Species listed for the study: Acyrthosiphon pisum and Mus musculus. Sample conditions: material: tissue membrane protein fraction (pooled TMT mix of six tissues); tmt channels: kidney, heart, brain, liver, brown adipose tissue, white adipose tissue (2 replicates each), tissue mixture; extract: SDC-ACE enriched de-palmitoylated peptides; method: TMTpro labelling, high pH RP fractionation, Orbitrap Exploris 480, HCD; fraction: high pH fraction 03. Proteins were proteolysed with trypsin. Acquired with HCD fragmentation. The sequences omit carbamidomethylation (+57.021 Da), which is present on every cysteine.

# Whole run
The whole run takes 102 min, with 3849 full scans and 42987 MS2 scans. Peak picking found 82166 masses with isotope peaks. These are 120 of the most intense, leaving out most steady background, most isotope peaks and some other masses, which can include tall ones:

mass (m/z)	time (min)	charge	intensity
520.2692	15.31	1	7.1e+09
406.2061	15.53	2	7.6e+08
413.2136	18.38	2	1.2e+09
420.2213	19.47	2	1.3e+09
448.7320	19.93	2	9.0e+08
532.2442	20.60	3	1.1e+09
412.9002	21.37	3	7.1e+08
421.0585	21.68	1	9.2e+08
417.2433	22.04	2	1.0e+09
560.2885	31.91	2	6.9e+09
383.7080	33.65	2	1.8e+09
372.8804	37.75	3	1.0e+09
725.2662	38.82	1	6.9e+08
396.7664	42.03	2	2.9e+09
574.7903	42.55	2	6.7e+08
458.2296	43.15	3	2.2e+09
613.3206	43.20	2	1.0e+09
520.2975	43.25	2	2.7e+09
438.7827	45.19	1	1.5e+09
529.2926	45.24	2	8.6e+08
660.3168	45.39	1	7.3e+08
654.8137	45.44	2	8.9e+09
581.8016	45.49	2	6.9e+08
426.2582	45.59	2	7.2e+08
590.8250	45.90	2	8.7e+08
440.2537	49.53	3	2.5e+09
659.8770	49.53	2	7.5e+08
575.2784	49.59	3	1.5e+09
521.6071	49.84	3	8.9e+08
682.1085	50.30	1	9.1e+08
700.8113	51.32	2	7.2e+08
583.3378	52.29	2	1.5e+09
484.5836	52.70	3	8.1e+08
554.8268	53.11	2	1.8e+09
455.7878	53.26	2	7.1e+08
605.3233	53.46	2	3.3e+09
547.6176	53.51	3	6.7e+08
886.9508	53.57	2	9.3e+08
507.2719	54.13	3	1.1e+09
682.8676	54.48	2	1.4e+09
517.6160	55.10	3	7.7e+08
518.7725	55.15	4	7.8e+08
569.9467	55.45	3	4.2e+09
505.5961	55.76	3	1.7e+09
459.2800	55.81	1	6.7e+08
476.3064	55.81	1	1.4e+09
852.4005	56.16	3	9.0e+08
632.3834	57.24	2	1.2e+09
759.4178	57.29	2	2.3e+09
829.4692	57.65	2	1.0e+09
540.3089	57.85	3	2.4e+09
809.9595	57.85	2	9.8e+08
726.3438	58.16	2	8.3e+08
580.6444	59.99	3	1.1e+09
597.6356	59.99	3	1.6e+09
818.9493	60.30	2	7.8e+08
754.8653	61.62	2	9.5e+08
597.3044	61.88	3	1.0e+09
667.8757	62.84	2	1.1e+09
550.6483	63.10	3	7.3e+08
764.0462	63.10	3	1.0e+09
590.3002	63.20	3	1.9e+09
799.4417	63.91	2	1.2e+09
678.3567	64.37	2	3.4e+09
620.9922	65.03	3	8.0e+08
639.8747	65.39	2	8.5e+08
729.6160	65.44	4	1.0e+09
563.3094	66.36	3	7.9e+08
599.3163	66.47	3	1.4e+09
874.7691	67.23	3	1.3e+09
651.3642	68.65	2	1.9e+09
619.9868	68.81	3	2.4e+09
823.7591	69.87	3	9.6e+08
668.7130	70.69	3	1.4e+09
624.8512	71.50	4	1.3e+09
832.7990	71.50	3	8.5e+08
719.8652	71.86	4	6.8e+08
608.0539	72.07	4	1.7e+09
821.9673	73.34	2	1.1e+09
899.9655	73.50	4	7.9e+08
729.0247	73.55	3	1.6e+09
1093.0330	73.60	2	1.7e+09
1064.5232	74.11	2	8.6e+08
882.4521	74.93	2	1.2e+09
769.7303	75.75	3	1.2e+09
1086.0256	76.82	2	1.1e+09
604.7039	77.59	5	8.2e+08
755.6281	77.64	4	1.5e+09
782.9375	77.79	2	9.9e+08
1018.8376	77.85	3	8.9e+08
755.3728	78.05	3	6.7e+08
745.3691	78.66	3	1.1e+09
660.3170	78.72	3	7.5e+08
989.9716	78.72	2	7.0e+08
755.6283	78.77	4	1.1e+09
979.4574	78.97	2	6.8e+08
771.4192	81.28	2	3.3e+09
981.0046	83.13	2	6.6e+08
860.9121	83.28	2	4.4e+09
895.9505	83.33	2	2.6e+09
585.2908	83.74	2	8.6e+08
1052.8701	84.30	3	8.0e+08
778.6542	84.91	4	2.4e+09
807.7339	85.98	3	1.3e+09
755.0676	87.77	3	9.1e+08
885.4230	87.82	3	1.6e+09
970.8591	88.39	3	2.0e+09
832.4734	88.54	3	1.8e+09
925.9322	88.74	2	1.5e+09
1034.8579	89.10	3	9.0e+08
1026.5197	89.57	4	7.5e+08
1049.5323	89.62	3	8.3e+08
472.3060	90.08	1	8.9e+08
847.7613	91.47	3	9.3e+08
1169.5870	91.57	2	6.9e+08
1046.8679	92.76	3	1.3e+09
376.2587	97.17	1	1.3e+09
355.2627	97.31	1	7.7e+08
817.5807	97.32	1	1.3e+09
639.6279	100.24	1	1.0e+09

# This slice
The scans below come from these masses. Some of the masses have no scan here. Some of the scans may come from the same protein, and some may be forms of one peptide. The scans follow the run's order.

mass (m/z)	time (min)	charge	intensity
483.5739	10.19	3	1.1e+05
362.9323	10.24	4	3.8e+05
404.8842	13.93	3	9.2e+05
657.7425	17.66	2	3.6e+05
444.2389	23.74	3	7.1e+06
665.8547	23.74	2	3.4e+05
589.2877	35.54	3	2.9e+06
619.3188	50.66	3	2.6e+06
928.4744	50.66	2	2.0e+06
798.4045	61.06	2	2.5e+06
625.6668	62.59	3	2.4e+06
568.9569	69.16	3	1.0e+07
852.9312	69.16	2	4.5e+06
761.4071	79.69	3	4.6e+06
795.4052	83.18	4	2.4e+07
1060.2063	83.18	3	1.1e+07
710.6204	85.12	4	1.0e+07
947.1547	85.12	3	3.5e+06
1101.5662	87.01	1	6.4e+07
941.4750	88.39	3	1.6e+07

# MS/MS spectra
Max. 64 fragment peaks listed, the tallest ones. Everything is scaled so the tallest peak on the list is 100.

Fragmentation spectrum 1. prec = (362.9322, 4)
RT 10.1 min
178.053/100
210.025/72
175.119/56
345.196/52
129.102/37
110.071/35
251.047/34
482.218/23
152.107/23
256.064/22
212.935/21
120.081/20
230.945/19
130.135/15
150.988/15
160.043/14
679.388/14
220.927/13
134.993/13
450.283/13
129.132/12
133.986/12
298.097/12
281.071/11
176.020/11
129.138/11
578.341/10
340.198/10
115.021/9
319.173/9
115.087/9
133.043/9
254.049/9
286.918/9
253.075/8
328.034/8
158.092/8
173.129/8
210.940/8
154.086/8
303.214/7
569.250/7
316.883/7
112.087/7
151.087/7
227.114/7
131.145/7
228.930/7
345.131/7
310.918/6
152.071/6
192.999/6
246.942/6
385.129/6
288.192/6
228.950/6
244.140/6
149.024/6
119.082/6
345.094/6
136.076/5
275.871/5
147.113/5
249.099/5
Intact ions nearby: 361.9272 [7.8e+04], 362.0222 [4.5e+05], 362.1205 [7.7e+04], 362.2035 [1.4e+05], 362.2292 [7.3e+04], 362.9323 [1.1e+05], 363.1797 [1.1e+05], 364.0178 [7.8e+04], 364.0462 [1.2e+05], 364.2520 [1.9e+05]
What it could be:
1) CHSEQKTQFKR [99%]
Source protein: Na(+)/H(+) exchange regulatory cofactor NHE-RF3 (Pdzk1, Q9JIL4)
Peak assignments:
imm H 110.071
imm R-NH3 112.087
imm F 120.081
a1 133.043
y1-NH3 158.092
y1 175.119
b2 298.097
y2 303.214
y5(2+) 340.198
b3 385.129
y3 450.283
y4 578.341
y5 679.388

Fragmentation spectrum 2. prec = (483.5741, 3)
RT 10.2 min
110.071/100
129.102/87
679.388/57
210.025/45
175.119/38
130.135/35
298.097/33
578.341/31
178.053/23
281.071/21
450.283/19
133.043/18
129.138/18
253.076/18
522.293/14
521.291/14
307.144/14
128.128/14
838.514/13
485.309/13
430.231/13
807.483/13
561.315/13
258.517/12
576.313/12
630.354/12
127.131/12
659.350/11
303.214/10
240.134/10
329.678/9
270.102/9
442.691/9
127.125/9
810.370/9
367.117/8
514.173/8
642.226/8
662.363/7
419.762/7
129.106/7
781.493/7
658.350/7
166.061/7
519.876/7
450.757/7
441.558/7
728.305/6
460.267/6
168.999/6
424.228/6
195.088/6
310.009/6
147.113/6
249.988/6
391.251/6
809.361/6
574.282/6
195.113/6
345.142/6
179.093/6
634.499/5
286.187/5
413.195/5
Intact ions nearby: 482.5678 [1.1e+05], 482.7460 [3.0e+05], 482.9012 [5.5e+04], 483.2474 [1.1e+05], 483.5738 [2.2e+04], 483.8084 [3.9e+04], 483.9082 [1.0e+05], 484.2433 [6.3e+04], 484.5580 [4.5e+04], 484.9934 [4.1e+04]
Same neutral mass as scan 1, at another charge and at about the same time. Recurring here: that scan's b2, y1, y2, y3, y4 and y5.
What it could be:
1) CHSEQKTQFKR [99%]
Source protein: Na(+)/H(+) exchange regulatory cofactor NHE-RF3 (Pdzk1, Q9JIL4)
Peak assignments:
imm H 110.071
a1 133.043
y1 175.119
a2 270.102
y2-NH3 286.187
b2 298.097
y2 303.214
int SEQ 345.142
b3-H2O 367.117
y10(3+) 430.231
y3 450.283
b4 514.173
y4-NH3 561.315
y9(2+) 576.313
y4 578.341
b5 642.226
y5-NH3 662.363
y5 679.388
y6 807.483

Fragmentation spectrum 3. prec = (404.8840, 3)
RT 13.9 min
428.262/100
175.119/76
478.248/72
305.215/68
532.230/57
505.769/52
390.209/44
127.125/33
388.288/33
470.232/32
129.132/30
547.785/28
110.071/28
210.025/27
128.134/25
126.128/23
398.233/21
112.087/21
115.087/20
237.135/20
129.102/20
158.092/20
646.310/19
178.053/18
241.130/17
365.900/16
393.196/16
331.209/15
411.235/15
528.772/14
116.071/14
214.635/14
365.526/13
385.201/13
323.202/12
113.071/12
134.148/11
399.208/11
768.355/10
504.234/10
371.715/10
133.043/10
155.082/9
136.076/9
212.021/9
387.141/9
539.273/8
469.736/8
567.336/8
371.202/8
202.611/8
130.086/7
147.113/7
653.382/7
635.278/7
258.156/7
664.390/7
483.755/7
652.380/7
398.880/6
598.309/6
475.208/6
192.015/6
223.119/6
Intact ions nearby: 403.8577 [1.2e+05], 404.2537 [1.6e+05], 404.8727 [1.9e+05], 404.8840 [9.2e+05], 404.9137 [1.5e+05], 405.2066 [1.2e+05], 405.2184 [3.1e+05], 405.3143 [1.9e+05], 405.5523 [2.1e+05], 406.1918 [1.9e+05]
What it could be:
1) TRCGGPRPGVR [99%]
Source protein: Hyaluronan and proteoglycan link protein 4 (Hapln4, Q80WM4)
Peak assignments:
imm R-NH3 112.087
imm C(cam) 133.043
int GP 155.082
y1-NH3 158.092
y1 175.119
y4(2+) 214.635
b2-NH3 241.130
b2 258.156
y3 331.209
y10(3+) 371.202
b7(2+) 393.196
y8(2+) 398.233
precursor-H2O(3+) 398.880
precursor-NH3(3+) 399.208
y4-NH3 411.235
y4 428.262
y9-NH3(2+) 469.736
b9(2+) 470.232
b4 475.208
y9(2+) 478.248
a5 504.234
b5 532.230
y10-NH3(2+) 547.785
y5-NH3 567.336
y6-NH3 664.390
b7-NH3 768.355

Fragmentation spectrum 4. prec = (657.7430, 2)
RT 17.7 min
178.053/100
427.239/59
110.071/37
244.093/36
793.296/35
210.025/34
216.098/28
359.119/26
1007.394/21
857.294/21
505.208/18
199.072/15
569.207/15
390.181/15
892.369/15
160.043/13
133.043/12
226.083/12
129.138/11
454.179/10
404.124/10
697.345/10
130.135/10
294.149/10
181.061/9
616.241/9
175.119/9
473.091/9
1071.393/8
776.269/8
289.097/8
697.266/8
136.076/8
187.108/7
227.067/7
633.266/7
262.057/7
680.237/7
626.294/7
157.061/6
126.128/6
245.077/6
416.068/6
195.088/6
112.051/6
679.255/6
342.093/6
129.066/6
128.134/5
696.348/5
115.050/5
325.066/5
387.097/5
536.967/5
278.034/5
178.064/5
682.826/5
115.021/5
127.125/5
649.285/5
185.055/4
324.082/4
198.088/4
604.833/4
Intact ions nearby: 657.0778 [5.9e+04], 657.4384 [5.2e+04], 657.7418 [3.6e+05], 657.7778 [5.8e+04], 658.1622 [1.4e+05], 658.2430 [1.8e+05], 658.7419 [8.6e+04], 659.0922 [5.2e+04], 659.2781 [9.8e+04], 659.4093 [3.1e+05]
What it could be:
1) NEDVCQDCM[Oxidation]K [99%]
Source protein: Prosaposin (Psap, Q61207)
Peak assignments:
imm C(cam) 133.043
a2 216.098
b2-H2O 226.083
b2-NH3 227.067
b2 244.093
y2 294.149
b3-NH3 342.093
b3 359.119
y3-CH4SO 390.181
int CQD 404.124
y3 454.179
y4-CH4SO 505.208
y4 569.207
y5-CH4SO 633.266
y5-H2O 679.255
y5-NH3 680.237
y5 697.266
y6-CH4SO 793.296
y6 857.294
y7-CH4SO 892.369
y8-CH4SO 1007.394
y8 1071.393

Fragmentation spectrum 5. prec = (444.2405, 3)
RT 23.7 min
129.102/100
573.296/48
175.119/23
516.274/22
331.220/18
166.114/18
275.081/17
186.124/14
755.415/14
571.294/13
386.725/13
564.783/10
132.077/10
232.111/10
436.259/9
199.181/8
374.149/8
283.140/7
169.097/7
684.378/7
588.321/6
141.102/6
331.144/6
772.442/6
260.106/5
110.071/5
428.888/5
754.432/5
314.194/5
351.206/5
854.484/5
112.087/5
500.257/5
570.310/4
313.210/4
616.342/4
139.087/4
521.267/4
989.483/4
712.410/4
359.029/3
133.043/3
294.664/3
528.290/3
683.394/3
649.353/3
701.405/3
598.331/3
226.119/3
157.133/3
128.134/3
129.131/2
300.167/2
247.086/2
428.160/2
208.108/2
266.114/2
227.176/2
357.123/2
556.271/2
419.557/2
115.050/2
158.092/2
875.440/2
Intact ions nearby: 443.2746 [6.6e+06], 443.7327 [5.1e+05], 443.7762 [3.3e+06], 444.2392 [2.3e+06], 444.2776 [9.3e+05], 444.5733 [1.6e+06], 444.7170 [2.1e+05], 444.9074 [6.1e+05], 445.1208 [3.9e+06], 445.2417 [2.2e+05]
What it could be:
1) GKNCVAIAADRR [99%]
Source protein: Proteasome subunit beta type-3 (Psmb3, Q9R1P1)
Peak assignments:
imm R-NH3 112.087
imm C(cam) 133.043
y1-NH3 158.092
y2(2+) 166.114
b2-NH3 169.097
y1 175.119
b2 186.124
int CV-CO 232.111
int NC-CO 247.086
int CV 260.106
int NC 275.081
b3-NH3 283.140
y5(2+) 294.664
b3 300.167
y2-H2O 313.210
y2-NH3 314.194
int CVA 331.144
y2 331.220
y6(2+) 351.206
int NCV 374.149
y7(2+) 386.725
y8(2+) 436.259
y4-NH3 500.257
y9(2+) 516.274
y10-NH3(2+) 564.783
y5-H2O 570.310
y5-NH3 571.294
y10(2+) 573.296
y5 588.321
y6-H2O 683.394
y6-NH3 684.378
y6 701.405
y7-H2O 754.432
y7-NH3 755.415
y7 772.442
y8-NH3 854.484

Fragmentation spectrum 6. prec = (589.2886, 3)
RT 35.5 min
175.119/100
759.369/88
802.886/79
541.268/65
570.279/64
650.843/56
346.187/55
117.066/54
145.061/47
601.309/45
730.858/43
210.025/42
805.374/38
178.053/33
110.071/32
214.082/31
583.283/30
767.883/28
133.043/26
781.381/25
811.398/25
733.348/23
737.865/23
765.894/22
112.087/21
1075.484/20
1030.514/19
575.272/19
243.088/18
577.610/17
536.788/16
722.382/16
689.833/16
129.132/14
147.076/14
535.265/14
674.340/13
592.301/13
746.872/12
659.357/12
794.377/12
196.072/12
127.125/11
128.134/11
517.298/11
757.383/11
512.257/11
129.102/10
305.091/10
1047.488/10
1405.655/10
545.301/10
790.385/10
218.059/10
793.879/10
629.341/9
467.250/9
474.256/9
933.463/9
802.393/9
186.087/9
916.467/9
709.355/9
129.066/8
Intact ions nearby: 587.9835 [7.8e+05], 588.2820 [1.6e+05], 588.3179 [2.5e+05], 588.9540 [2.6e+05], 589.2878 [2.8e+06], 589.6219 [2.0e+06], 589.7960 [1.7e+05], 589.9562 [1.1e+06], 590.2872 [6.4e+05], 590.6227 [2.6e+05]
What it could be:
1) GSSGCVERLEVTCRR [99%]
Source protein: Glutamine--tRNA ligase (Qars1, Q8BML9)
Peak assignments:
imm R-NH3 112.087
a2 117.066
imm C(cam) 133.043
b2 145.061
y1 175.119
b3-H2O 214.082
int GC 218.059
int SGC 305.091
y5(2+) 346.187
y7(2+) 467.250
y12(3+) 512.257
y8-NH3(2+) 536.788
y13(3+) 541.268
y8(2+) 545.301
y14(3+) 570.279
y4-NH3 575.272
precursor-H2O(3+) 583.283
y4 592.301
y9-NH3(2+) 601.309
y10-NH3(2+) 650.843
y10(2+) 659.357
y5-NH3 674.340
y11-NH3(2+) 730.858
y12-NH3(2+) 759.369
y12(2+) 767.883
y6-H2O 802.393
y13-NH3(2+) 802.886
y13(2+) 811.398
y7-NH3 916.467
a10 1047.488
b10 1075.484

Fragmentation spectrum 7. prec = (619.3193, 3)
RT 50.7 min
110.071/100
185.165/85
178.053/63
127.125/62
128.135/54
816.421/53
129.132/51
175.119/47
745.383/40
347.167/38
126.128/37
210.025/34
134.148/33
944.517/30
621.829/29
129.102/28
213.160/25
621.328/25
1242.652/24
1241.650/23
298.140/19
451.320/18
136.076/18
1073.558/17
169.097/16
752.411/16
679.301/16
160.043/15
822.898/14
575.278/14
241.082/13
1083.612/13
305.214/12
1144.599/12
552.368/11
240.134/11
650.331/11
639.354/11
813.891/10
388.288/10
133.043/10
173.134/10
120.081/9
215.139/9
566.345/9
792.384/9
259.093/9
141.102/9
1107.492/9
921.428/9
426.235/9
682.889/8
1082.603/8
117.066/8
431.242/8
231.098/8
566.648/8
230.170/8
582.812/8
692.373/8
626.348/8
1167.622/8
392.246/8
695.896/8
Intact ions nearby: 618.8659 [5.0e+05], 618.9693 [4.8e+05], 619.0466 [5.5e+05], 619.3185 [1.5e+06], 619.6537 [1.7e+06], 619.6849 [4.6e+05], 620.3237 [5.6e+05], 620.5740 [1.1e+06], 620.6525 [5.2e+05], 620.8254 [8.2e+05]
What it could be:
1) VIEEGSPAEKAGLLDGDR [99%]
Source protein: Na(+)/H(+) exchange regulatory cofactor NHE-RF3 (Pdzk1, Q9JIL4)
Peak assignments:
y1 175.119
a2 185.165
b2 213.160
int PAE 298.140
y3 347.167
int PAEK 426.235
y5 575.278
y12(2+) 621.328
y12(2+) isotope 621.829
y7 745.383
y16-NH3(2+) 813.891
y8 816.421
y9 944.517
y10 1073.558
y11 1144.599
y12 1241.650
y12 isotope 1242.652
Looks chimeric with: MGEEICACIR (2+), giving y5 679.301, y6 792.384, y7 921.428, y9 1107.492

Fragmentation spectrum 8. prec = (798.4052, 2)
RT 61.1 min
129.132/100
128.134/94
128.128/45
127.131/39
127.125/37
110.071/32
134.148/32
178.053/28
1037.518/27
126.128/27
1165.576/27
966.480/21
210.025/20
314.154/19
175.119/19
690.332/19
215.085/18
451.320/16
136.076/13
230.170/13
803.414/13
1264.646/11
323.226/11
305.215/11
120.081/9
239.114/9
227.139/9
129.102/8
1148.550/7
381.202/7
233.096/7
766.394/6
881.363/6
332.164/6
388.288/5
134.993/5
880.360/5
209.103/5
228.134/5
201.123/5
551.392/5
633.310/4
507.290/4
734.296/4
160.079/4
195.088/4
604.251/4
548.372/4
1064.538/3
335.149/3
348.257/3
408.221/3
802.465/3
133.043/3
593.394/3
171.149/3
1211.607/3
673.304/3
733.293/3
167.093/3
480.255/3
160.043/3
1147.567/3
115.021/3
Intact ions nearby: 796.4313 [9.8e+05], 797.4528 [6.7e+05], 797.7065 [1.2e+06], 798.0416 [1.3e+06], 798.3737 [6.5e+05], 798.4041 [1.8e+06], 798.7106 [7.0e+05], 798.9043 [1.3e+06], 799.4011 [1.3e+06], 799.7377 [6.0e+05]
What it could be:
1) MTVVQAYIGGTHYR [99%]
Source protein: Plasma membrane calcium-transporting ATPase 4 (Atp2b4, Q6Q477)
Peak assignments:
imm H 110.071
imm Y 136.076
y1 175.119
b2-H2O 215.085
int IGG 228.134
b2 233.096
b3-H2O 314.154
b3 332.164
y5 633.310
y6-NH3 673.304
y6 690.332
y7 803.414
y8 966.480
y9 1037.518
y10-H2O 1147.567
y10-NH3 1148.550
y10 1165.576
y11 1264.646

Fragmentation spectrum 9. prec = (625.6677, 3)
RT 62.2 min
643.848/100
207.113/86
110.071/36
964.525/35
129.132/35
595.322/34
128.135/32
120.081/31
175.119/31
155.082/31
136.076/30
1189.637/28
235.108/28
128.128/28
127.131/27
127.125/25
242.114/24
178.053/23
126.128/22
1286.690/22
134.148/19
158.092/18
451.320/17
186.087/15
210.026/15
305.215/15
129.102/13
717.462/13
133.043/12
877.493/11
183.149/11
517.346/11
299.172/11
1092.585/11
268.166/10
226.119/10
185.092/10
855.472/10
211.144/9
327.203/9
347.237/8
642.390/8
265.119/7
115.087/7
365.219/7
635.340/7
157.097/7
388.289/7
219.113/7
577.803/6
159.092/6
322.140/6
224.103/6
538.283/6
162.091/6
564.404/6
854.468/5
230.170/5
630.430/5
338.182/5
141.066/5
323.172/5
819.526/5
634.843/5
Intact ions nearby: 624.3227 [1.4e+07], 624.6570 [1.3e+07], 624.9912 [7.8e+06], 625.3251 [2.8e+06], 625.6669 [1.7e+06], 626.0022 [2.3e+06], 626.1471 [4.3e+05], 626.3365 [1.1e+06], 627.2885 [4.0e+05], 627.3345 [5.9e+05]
What it could be:
1) SFSPGLPPQSCSLTLKR [99%]
Source protein: Acyl-coenzyme A diphosphatase FITM2 (Fitm2, P59266)
Peak assignments:
imm F 120.081
imm C(cam) 133.043
int PG 155.082
int SP-CO 157.097
y1-NH3 158.092
y1 175.119
int LP-CO 183.149
int SP 185.092
a2 207.113
int LP 211.144
int SPG-H2O 224.103
int PQ 226.119
b2 235.108
int SPG 242.114
int PGL 268.166
b3 322.140
int PPQ 323.172
int PGLP 365.219
y4 517.346
y9-NH3(2+) 538.283
y10(2+) 595.322
y5 630.430
y11-H2O(2+) 634.843
y11-NH3(2+) 635.340
y11(2+) 643.848
y6 717.462
y7 877.493
y8 964.525
y9 1092.585
y10 1189.637
y11 1286.690

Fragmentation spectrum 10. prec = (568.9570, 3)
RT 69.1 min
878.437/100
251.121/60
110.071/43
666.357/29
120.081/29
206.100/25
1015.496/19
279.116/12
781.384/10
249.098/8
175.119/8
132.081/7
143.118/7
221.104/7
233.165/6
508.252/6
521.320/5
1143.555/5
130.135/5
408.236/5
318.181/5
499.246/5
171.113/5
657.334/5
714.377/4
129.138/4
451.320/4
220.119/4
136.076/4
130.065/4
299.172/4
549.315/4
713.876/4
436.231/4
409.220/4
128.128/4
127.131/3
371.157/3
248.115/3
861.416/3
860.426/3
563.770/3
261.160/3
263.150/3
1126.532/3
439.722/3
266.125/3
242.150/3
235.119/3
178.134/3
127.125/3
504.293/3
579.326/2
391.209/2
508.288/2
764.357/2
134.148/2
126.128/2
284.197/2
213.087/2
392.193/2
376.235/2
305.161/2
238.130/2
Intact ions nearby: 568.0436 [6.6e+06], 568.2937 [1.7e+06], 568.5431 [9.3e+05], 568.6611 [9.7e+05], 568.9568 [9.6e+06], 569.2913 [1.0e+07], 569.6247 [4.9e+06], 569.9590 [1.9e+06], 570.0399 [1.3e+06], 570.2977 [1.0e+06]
What it could be:
1) MFLGIQHPDSAVSFR [99%]
Source protein: Cytochrome P450 7B1 (Cyp7b1, Q60991)
Peak assignments:
imm H 110.071
imm F 120.081
int LG-CO 143.118
int LG 171.113
y1 175.119
int PD 213.087
int FL-CO 233.165
int HP 235.119
int QH-CO 238.130
int IQ 242.150
a2 251.121
int FL 261.160
int QH 266.125
b2 279.116
int LGI 284.197
int GIQ 299.172
y2-NH3 305.161
int FLG 318.181
int PDSA 371.157
y3-H2O 391.209
y3 409.220
int GIQH 436.231
y8(2+) 439.722
y9-H2O(2+) 499.246
y9(2+) 508.252
y4 508.288
b10(2+) 563.770
y5 579.326
y12(2+) 657.334
y6 666.357
y13(2+) 713.876
y13(2+) isotope 714.377
y7-NH3 764.357
y7 781.384
y8-H2O 860.426
y8-NH3 861.416
y8 878.437
y9 1015.496
b10 1126.532
y10 1143.555

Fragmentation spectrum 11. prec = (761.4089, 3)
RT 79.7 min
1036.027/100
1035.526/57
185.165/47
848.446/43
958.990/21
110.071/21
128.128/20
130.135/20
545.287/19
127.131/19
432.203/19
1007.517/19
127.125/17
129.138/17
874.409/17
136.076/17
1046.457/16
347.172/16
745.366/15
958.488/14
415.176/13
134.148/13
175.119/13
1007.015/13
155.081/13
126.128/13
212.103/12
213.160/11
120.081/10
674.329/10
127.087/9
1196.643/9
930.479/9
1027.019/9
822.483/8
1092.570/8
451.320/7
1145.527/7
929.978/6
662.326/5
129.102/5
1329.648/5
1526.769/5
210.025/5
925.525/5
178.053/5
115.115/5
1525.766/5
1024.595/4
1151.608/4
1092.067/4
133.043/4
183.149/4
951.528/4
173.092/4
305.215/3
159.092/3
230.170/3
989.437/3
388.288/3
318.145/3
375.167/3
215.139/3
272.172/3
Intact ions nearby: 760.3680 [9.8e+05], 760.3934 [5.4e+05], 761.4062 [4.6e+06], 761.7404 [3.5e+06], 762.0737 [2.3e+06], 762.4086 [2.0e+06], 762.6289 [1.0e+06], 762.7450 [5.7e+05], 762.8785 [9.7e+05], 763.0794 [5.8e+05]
What it could be:
1) VIGPGYPIRALVGDEAELPCR [90%]
Source protein: Myelin-oligodendrocyte glycoprotein (Mog, Q61885)
Peak assignments:
int GP-CO 127.087
imm C(cam) 133.043
imm Y 136.076
int GP 155.081
y1 175.119
a2 185.165
int GPG 212.103
b2 213.160
int PGY 318.145
int GPGY 375.167
y3-NH3 415.176
y3 432.203
y4 545.287
y5 674.329
y6 745.366
y15(2+) 848.446
y7 874.409
y16(2+) 929.978
y16(2+) isotope 930.479
y17(2+) 958.488
y17(2+) isotope 958.990
y8 989.437
y18(2+) 1007.015
y18(2+) isotope 1007.517
b10 1024.595
y19-NH3(2+) 1027.019
y19(2+) 1035.526
y19(2+) isotope 1036.027
y9 1046.457
y20(2+) 1092.067
y20(2+) isotope 1092.570
y10 1145.527
y12 1329.648

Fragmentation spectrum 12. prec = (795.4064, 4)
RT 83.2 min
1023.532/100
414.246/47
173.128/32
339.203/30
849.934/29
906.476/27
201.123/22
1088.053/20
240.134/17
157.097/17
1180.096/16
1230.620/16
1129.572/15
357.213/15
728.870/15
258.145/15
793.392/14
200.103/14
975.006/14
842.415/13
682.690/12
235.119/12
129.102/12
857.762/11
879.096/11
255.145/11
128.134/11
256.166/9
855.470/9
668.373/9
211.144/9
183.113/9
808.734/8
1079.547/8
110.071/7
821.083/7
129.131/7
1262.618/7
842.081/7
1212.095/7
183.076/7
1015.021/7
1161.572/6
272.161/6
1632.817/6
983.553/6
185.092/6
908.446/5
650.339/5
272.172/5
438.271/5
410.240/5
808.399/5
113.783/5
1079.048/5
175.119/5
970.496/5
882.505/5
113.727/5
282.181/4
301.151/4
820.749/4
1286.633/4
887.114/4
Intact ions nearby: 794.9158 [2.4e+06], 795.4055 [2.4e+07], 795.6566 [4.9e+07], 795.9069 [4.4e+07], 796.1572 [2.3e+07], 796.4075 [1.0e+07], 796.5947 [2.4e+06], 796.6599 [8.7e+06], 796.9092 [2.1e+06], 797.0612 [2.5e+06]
What it could be:
1) VGVTVAQTTM[Oxidation]EPHLLEACVRDVLNDAAPR [99%]
Source protein: Glutamine--tRNA ligase (Qars1, Q8BML9)
Peak assignments:
imm H 110.071
a2 129.102
b2 157.097
int VT-CO 173.128
y1 175.119
int VT-H2O 183.113
int AQ 200.103
int VT 201.123
int PH 235.119
int AAP 240.134
y2-NH3 255.145
b3 256.166
int GVT 258.145
int TVA 272.161
y2 272.172
int AQT 301.151
b4-H2O 339.203
b4 357.213
y4 414.246
b5-H2O 438.271
y17(3+) 650.339
y18(3+) 682.690
y13(2+) 728.870
y14(2+) 793.392
b22(3+) 808.399
b22(3+) isotope 808.734
y22(3+) 842.081
y22(3+) isotope 842.415
y15(2+) 849.934
y8 855.470
y16(2+) 906.476
y24(3+) 908.446
y9 970.496
y17(2+) 975.006
y18-NH3(2+) 1015.021
y18(2+) 1023.532
y19-H2O(2+) 1079.048
y19-NH3(2+) 1079.547
y19(2+) 1088.053
y20-CH4SO(2+) 1129.572
y20(2+) 1161.572
y22-CH4SO(2+) 1230.620
y22(2+) 1262.618

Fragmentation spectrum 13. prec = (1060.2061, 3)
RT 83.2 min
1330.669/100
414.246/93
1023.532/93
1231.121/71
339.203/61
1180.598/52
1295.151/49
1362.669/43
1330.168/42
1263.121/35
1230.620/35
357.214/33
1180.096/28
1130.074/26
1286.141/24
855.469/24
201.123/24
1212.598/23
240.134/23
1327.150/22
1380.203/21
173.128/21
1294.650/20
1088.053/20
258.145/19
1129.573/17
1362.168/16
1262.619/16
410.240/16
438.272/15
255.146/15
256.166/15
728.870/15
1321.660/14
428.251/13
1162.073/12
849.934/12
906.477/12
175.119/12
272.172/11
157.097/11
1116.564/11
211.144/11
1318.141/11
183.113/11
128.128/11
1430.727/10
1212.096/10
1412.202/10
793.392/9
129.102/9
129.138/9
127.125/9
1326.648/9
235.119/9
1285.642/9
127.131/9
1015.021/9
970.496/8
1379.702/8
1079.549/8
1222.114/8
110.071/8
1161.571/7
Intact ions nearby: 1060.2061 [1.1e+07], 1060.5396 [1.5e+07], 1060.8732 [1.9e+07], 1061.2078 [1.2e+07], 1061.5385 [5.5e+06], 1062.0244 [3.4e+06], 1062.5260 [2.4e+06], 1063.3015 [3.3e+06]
The same neutral mass as scan 12, in a different charge state and at about the same time. Shared peaks include that scan's y13(2+), y14(2+), y15(2+), y16(2+), y18(2+), y19(2+), y20(2+) and y22(2+).
What it could be:
1) VGVTVAQTTM[Oxidation]EPHLLEACVRDVLNDAAPR [99%]
Source protein: Glutamine--tRNA ligase (Qars1, Q8BML9)
Peak assignments:
imm H 110.071
a2 129.102
b2 157.097
int VT-CO 173.128
y1 175.119
int VT-H2O 183.113
int VT 201.123
int PH 235.119
int AAP 240.134
y2-NH3 255.146
b3 256.166
int GVT 258.145
y2 272.172
b4-H2O 339.203
b4 357.214
y4 414.246
b5-H2O 438.272
y13(2+) 728.870
y14(2+) 793.392
y15(2+) 849.934
y8 855.469
y16(2+) 906.477
y9 970.496
y18-NH3(2+) 1015.021
y18(2+) 1023.532
y19-NH3(2+) 1079.549
y19(2+) 1088.053
y20-CH4SO(2+) 1129.573
y20-CH4SO(2+) isotope 1130.074
y20(2+) 1161.571
y20(2+) isotope 1162.073
b22(2+) 1212.096
b12-H2O 1212.598
y22-CH4SO(2+) 1230.620
y22-CH4SO(2+) isotope 1231.121
y22(2+) 1262.619
y22(2+) isotope 1263.121
y23-CH4SO(2+) 1294.650
y23-CH4SO(2+) isotope 1295.151
y23-NH3(2+) 1318.141
y23(2+) 1326.648
y23(2+) isotope 1327.150
y24-CH4SO(2+) 1330.168
y24-CH4SO(2+) isotope 1330.669
y24(2+) 1362.168
y24(2+) isotope 1362.669

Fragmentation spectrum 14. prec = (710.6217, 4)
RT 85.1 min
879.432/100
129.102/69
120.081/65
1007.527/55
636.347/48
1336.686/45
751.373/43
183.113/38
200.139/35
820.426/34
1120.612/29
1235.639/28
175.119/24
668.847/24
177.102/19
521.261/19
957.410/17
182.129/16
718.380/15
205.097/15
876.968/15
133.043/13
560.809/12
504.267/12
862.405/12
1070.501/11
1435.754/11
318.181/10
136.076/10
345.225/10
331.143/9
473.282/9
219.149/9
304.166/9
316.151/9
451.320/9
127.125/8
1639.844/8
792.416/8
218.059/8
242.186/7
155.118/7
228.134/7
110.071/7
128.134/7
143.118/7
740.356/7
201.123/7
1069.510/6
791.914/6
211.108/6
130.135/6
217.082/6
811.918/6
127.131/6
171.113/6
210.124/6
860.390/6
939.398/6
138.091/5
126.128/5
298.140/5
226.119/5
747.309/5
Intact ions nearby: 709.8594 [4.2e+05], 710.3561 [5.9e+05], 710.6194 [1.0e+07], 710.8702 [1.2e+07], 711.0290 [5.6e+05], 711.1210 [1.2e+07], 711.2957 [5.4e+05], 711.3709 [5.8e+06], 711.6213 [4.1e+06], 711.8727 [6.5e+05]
What it could be:
1) QVGNKTECGLLGFVTDLKQDYQAVR [90%]
Source protein: Plasma membrane calcium-transporting ATPase 4 (Atp2b4, Q6Q477)
Peak assignments:
imm F 120.081
imm C(cam) 133.043
imm Y 136.076
int GL-CO 143.118
int GL 171.113
y1 175.119
int GF-CO 177.102
int VT-H2O 183.113
a2 200.139
int VT 201.123
int GF 205.097
b2-H2O 210.124
b2-NH3 211.108
int TD 217.082
int CG 218.059
b2 228.134
int LK 242.186
int VTD-H2O 298.140
int GFV 304.166
int VTD 316.151
int LGF 318.181
int CGL 331.143
y3 345.225
y4 473.282
y8(2+) 504.267
y9(2+) 560.809
y5 636.347
y11(2+) 668.847
y12(2+) 718.380
b7-NH3 740.356
y6 751.373
y13(2+) 791.914
y13(2+) isotope 792.416
y14-NH3(2+) 811.918
y14(2+) 820.426
y7-NH3 862.405
y15(2+) 876.968
y7 879.432
b9-NH3 957.410
y8 1007.527
b10-H2O 1069.510
b10-NH3 1070.501
y9 1120.612
y10 1235.639
y11 1336.686
y12 1435.754
y14 1639.844

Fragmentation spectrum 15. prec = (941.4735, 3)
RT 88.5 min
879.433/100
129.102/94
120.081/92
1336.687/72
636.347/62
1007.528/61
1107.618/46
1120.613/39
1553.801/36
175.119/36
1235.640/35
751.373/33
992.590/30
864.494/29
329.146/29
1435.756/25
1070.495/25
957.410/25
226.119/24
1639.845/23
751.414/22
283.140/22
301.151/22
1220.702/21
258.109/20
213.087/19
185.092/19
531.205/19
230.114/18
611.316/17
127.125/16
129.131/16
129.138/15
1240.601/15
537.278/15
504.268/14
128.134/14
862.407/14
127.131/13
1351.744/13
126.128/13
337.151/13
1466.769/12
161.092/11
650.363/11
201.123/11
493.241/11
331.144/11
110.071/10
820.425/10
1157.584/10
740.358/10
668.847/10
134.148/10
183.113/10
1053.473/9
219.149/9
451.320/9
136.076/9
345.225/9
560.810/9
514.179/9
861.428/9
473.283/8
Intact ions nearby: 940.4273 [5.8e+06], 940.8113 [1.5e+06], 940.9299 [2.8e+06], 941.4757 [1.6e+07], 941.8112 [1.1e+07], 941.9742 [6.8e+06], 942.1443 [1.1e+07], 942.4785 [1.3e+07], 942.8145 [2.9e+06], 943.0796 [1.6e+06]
Against scan 14, the neutral mass is about 17.06 Da lighter. The peaks in common include that scan's y9, y9(2+), y10, y11, y11(2+), y12, y14 and y14(2+).
What it could be:
1) [Gln->pyro-Glu]-QVGNKTECGLLGFVTDLKQDYQAVR [99%]
Source protein: Plasma membrane calcium-transporting ATPase 4 (Atp2b4, Q6Q477)
Peak assignments:
imm F 120.081
imm Y 136.076
y1 175.119
a2 183.113
int VT 201.123
int CGL 331.144
y3 345.225
y4 473.283
b5-NH3 493.241
y8(2+) 504.268
y9(2+) 560.810
b6 611.316
y5 636.347
y11(2+) 668.847
b7 740.358
y6 751.373
y14(2+) 820.425
y7-H2O 861.428
y7-NH3 862.407
y7 879.433
b9 957.410
y8 1007.528
b10-NH3 1053.473
b10 1070.495
y9 1120.613
y10 1235.640
b12 1240.601
y11 1336.687
y12 1435.756
y14 1639.845

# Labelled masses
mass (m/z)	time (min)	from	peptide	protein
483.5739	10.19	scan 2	CHSEQKTQFKR	Pdzk1
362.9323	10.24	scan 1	CHSEQKTQFKR	Pdzk1
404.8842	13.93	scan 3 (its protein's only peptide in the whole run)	TRCGGPRPGVR	Hapln4 (rests on one peptide)
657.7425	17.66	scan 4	NEDVCQDCM[Oxidation]K	Psap
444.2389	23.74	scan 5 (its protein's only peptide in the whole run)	GKNCVAIAADRR	Psmb3 (rests on one peptide)
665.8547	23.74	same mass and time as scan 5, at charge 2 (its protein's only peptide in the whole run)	GKNCVAIAADRR	Psmb3 (rests on one peptide)
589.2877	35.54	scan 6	GSSGCVERLEVTCRR	Qars1
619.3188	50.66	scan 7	VIEEGSPAEKAGLLDGDR	Pdzk1
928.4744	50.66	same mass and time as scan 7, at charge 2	VIEEGSPAEKAGLLDGDR	Pdzk1
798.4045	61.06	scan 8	MTVVQAYIGGTHYR	Atp2b4
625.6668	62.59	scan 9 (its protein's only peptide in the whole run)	SFSPGLPPQSCSLTLKR	Fitm2 (rests on one peptide)
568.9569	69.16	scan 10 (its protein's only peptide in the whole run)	MFLGIQHPDSAVSFR	Cyp7b1 (rests on one peptide)
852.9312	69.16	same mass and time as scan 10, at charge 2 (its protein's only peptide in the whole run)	MFLGIQHPDSAVSFR	Cyp7b1 (rests on one peptide)
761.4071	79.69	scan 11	VIGPGYPIRALVGDEAELPCR	Mog
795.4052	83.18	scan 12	VGVTVAQTTM[Oxidation]EPHLLEACVRDVLNDAAPR	Qars1
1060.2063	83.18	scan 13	VGVTVAQTTM[Oxidation]EPHLLEACVRDVLNDAAPR	Qars1
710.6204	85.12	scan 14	QVGNKTECGLLGFVTDLKQDYQAVR	Atp2b4
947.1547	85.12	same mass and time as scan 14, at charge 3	QVGNKTECGLLGFVTDLKQDYQAVR	Atp2b4
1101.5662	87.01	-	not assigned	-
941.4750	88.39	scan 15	[Gln->pyro-Glu]-QVGNKTECGLLGFVTDLKQDYQAVR	Atp2b4

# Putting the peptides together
- Scans 1, 2 and 7: 2 peptides of Na(+)/H(+) exchange regulatory cofactor NHE-RF3 (Pdzk1, Q9JIL4). These scans cover residues 37-54 and 219-229 of its 519 residues.
- Scans 6, 12 and 13: 2 peptides of Glutamine--tRNA ligase (Qars1, Q8BML9). These scans cover residues 539-567 and 653-667 of its 775 residues.
- Scans 8, 14 and 15: 2 peptides of Plasma membrane calcium-transporting ATPase 4 (Atp2b4, Q6Q477). These scans cover residues 476-489 and 531-555 of its 1205 residues.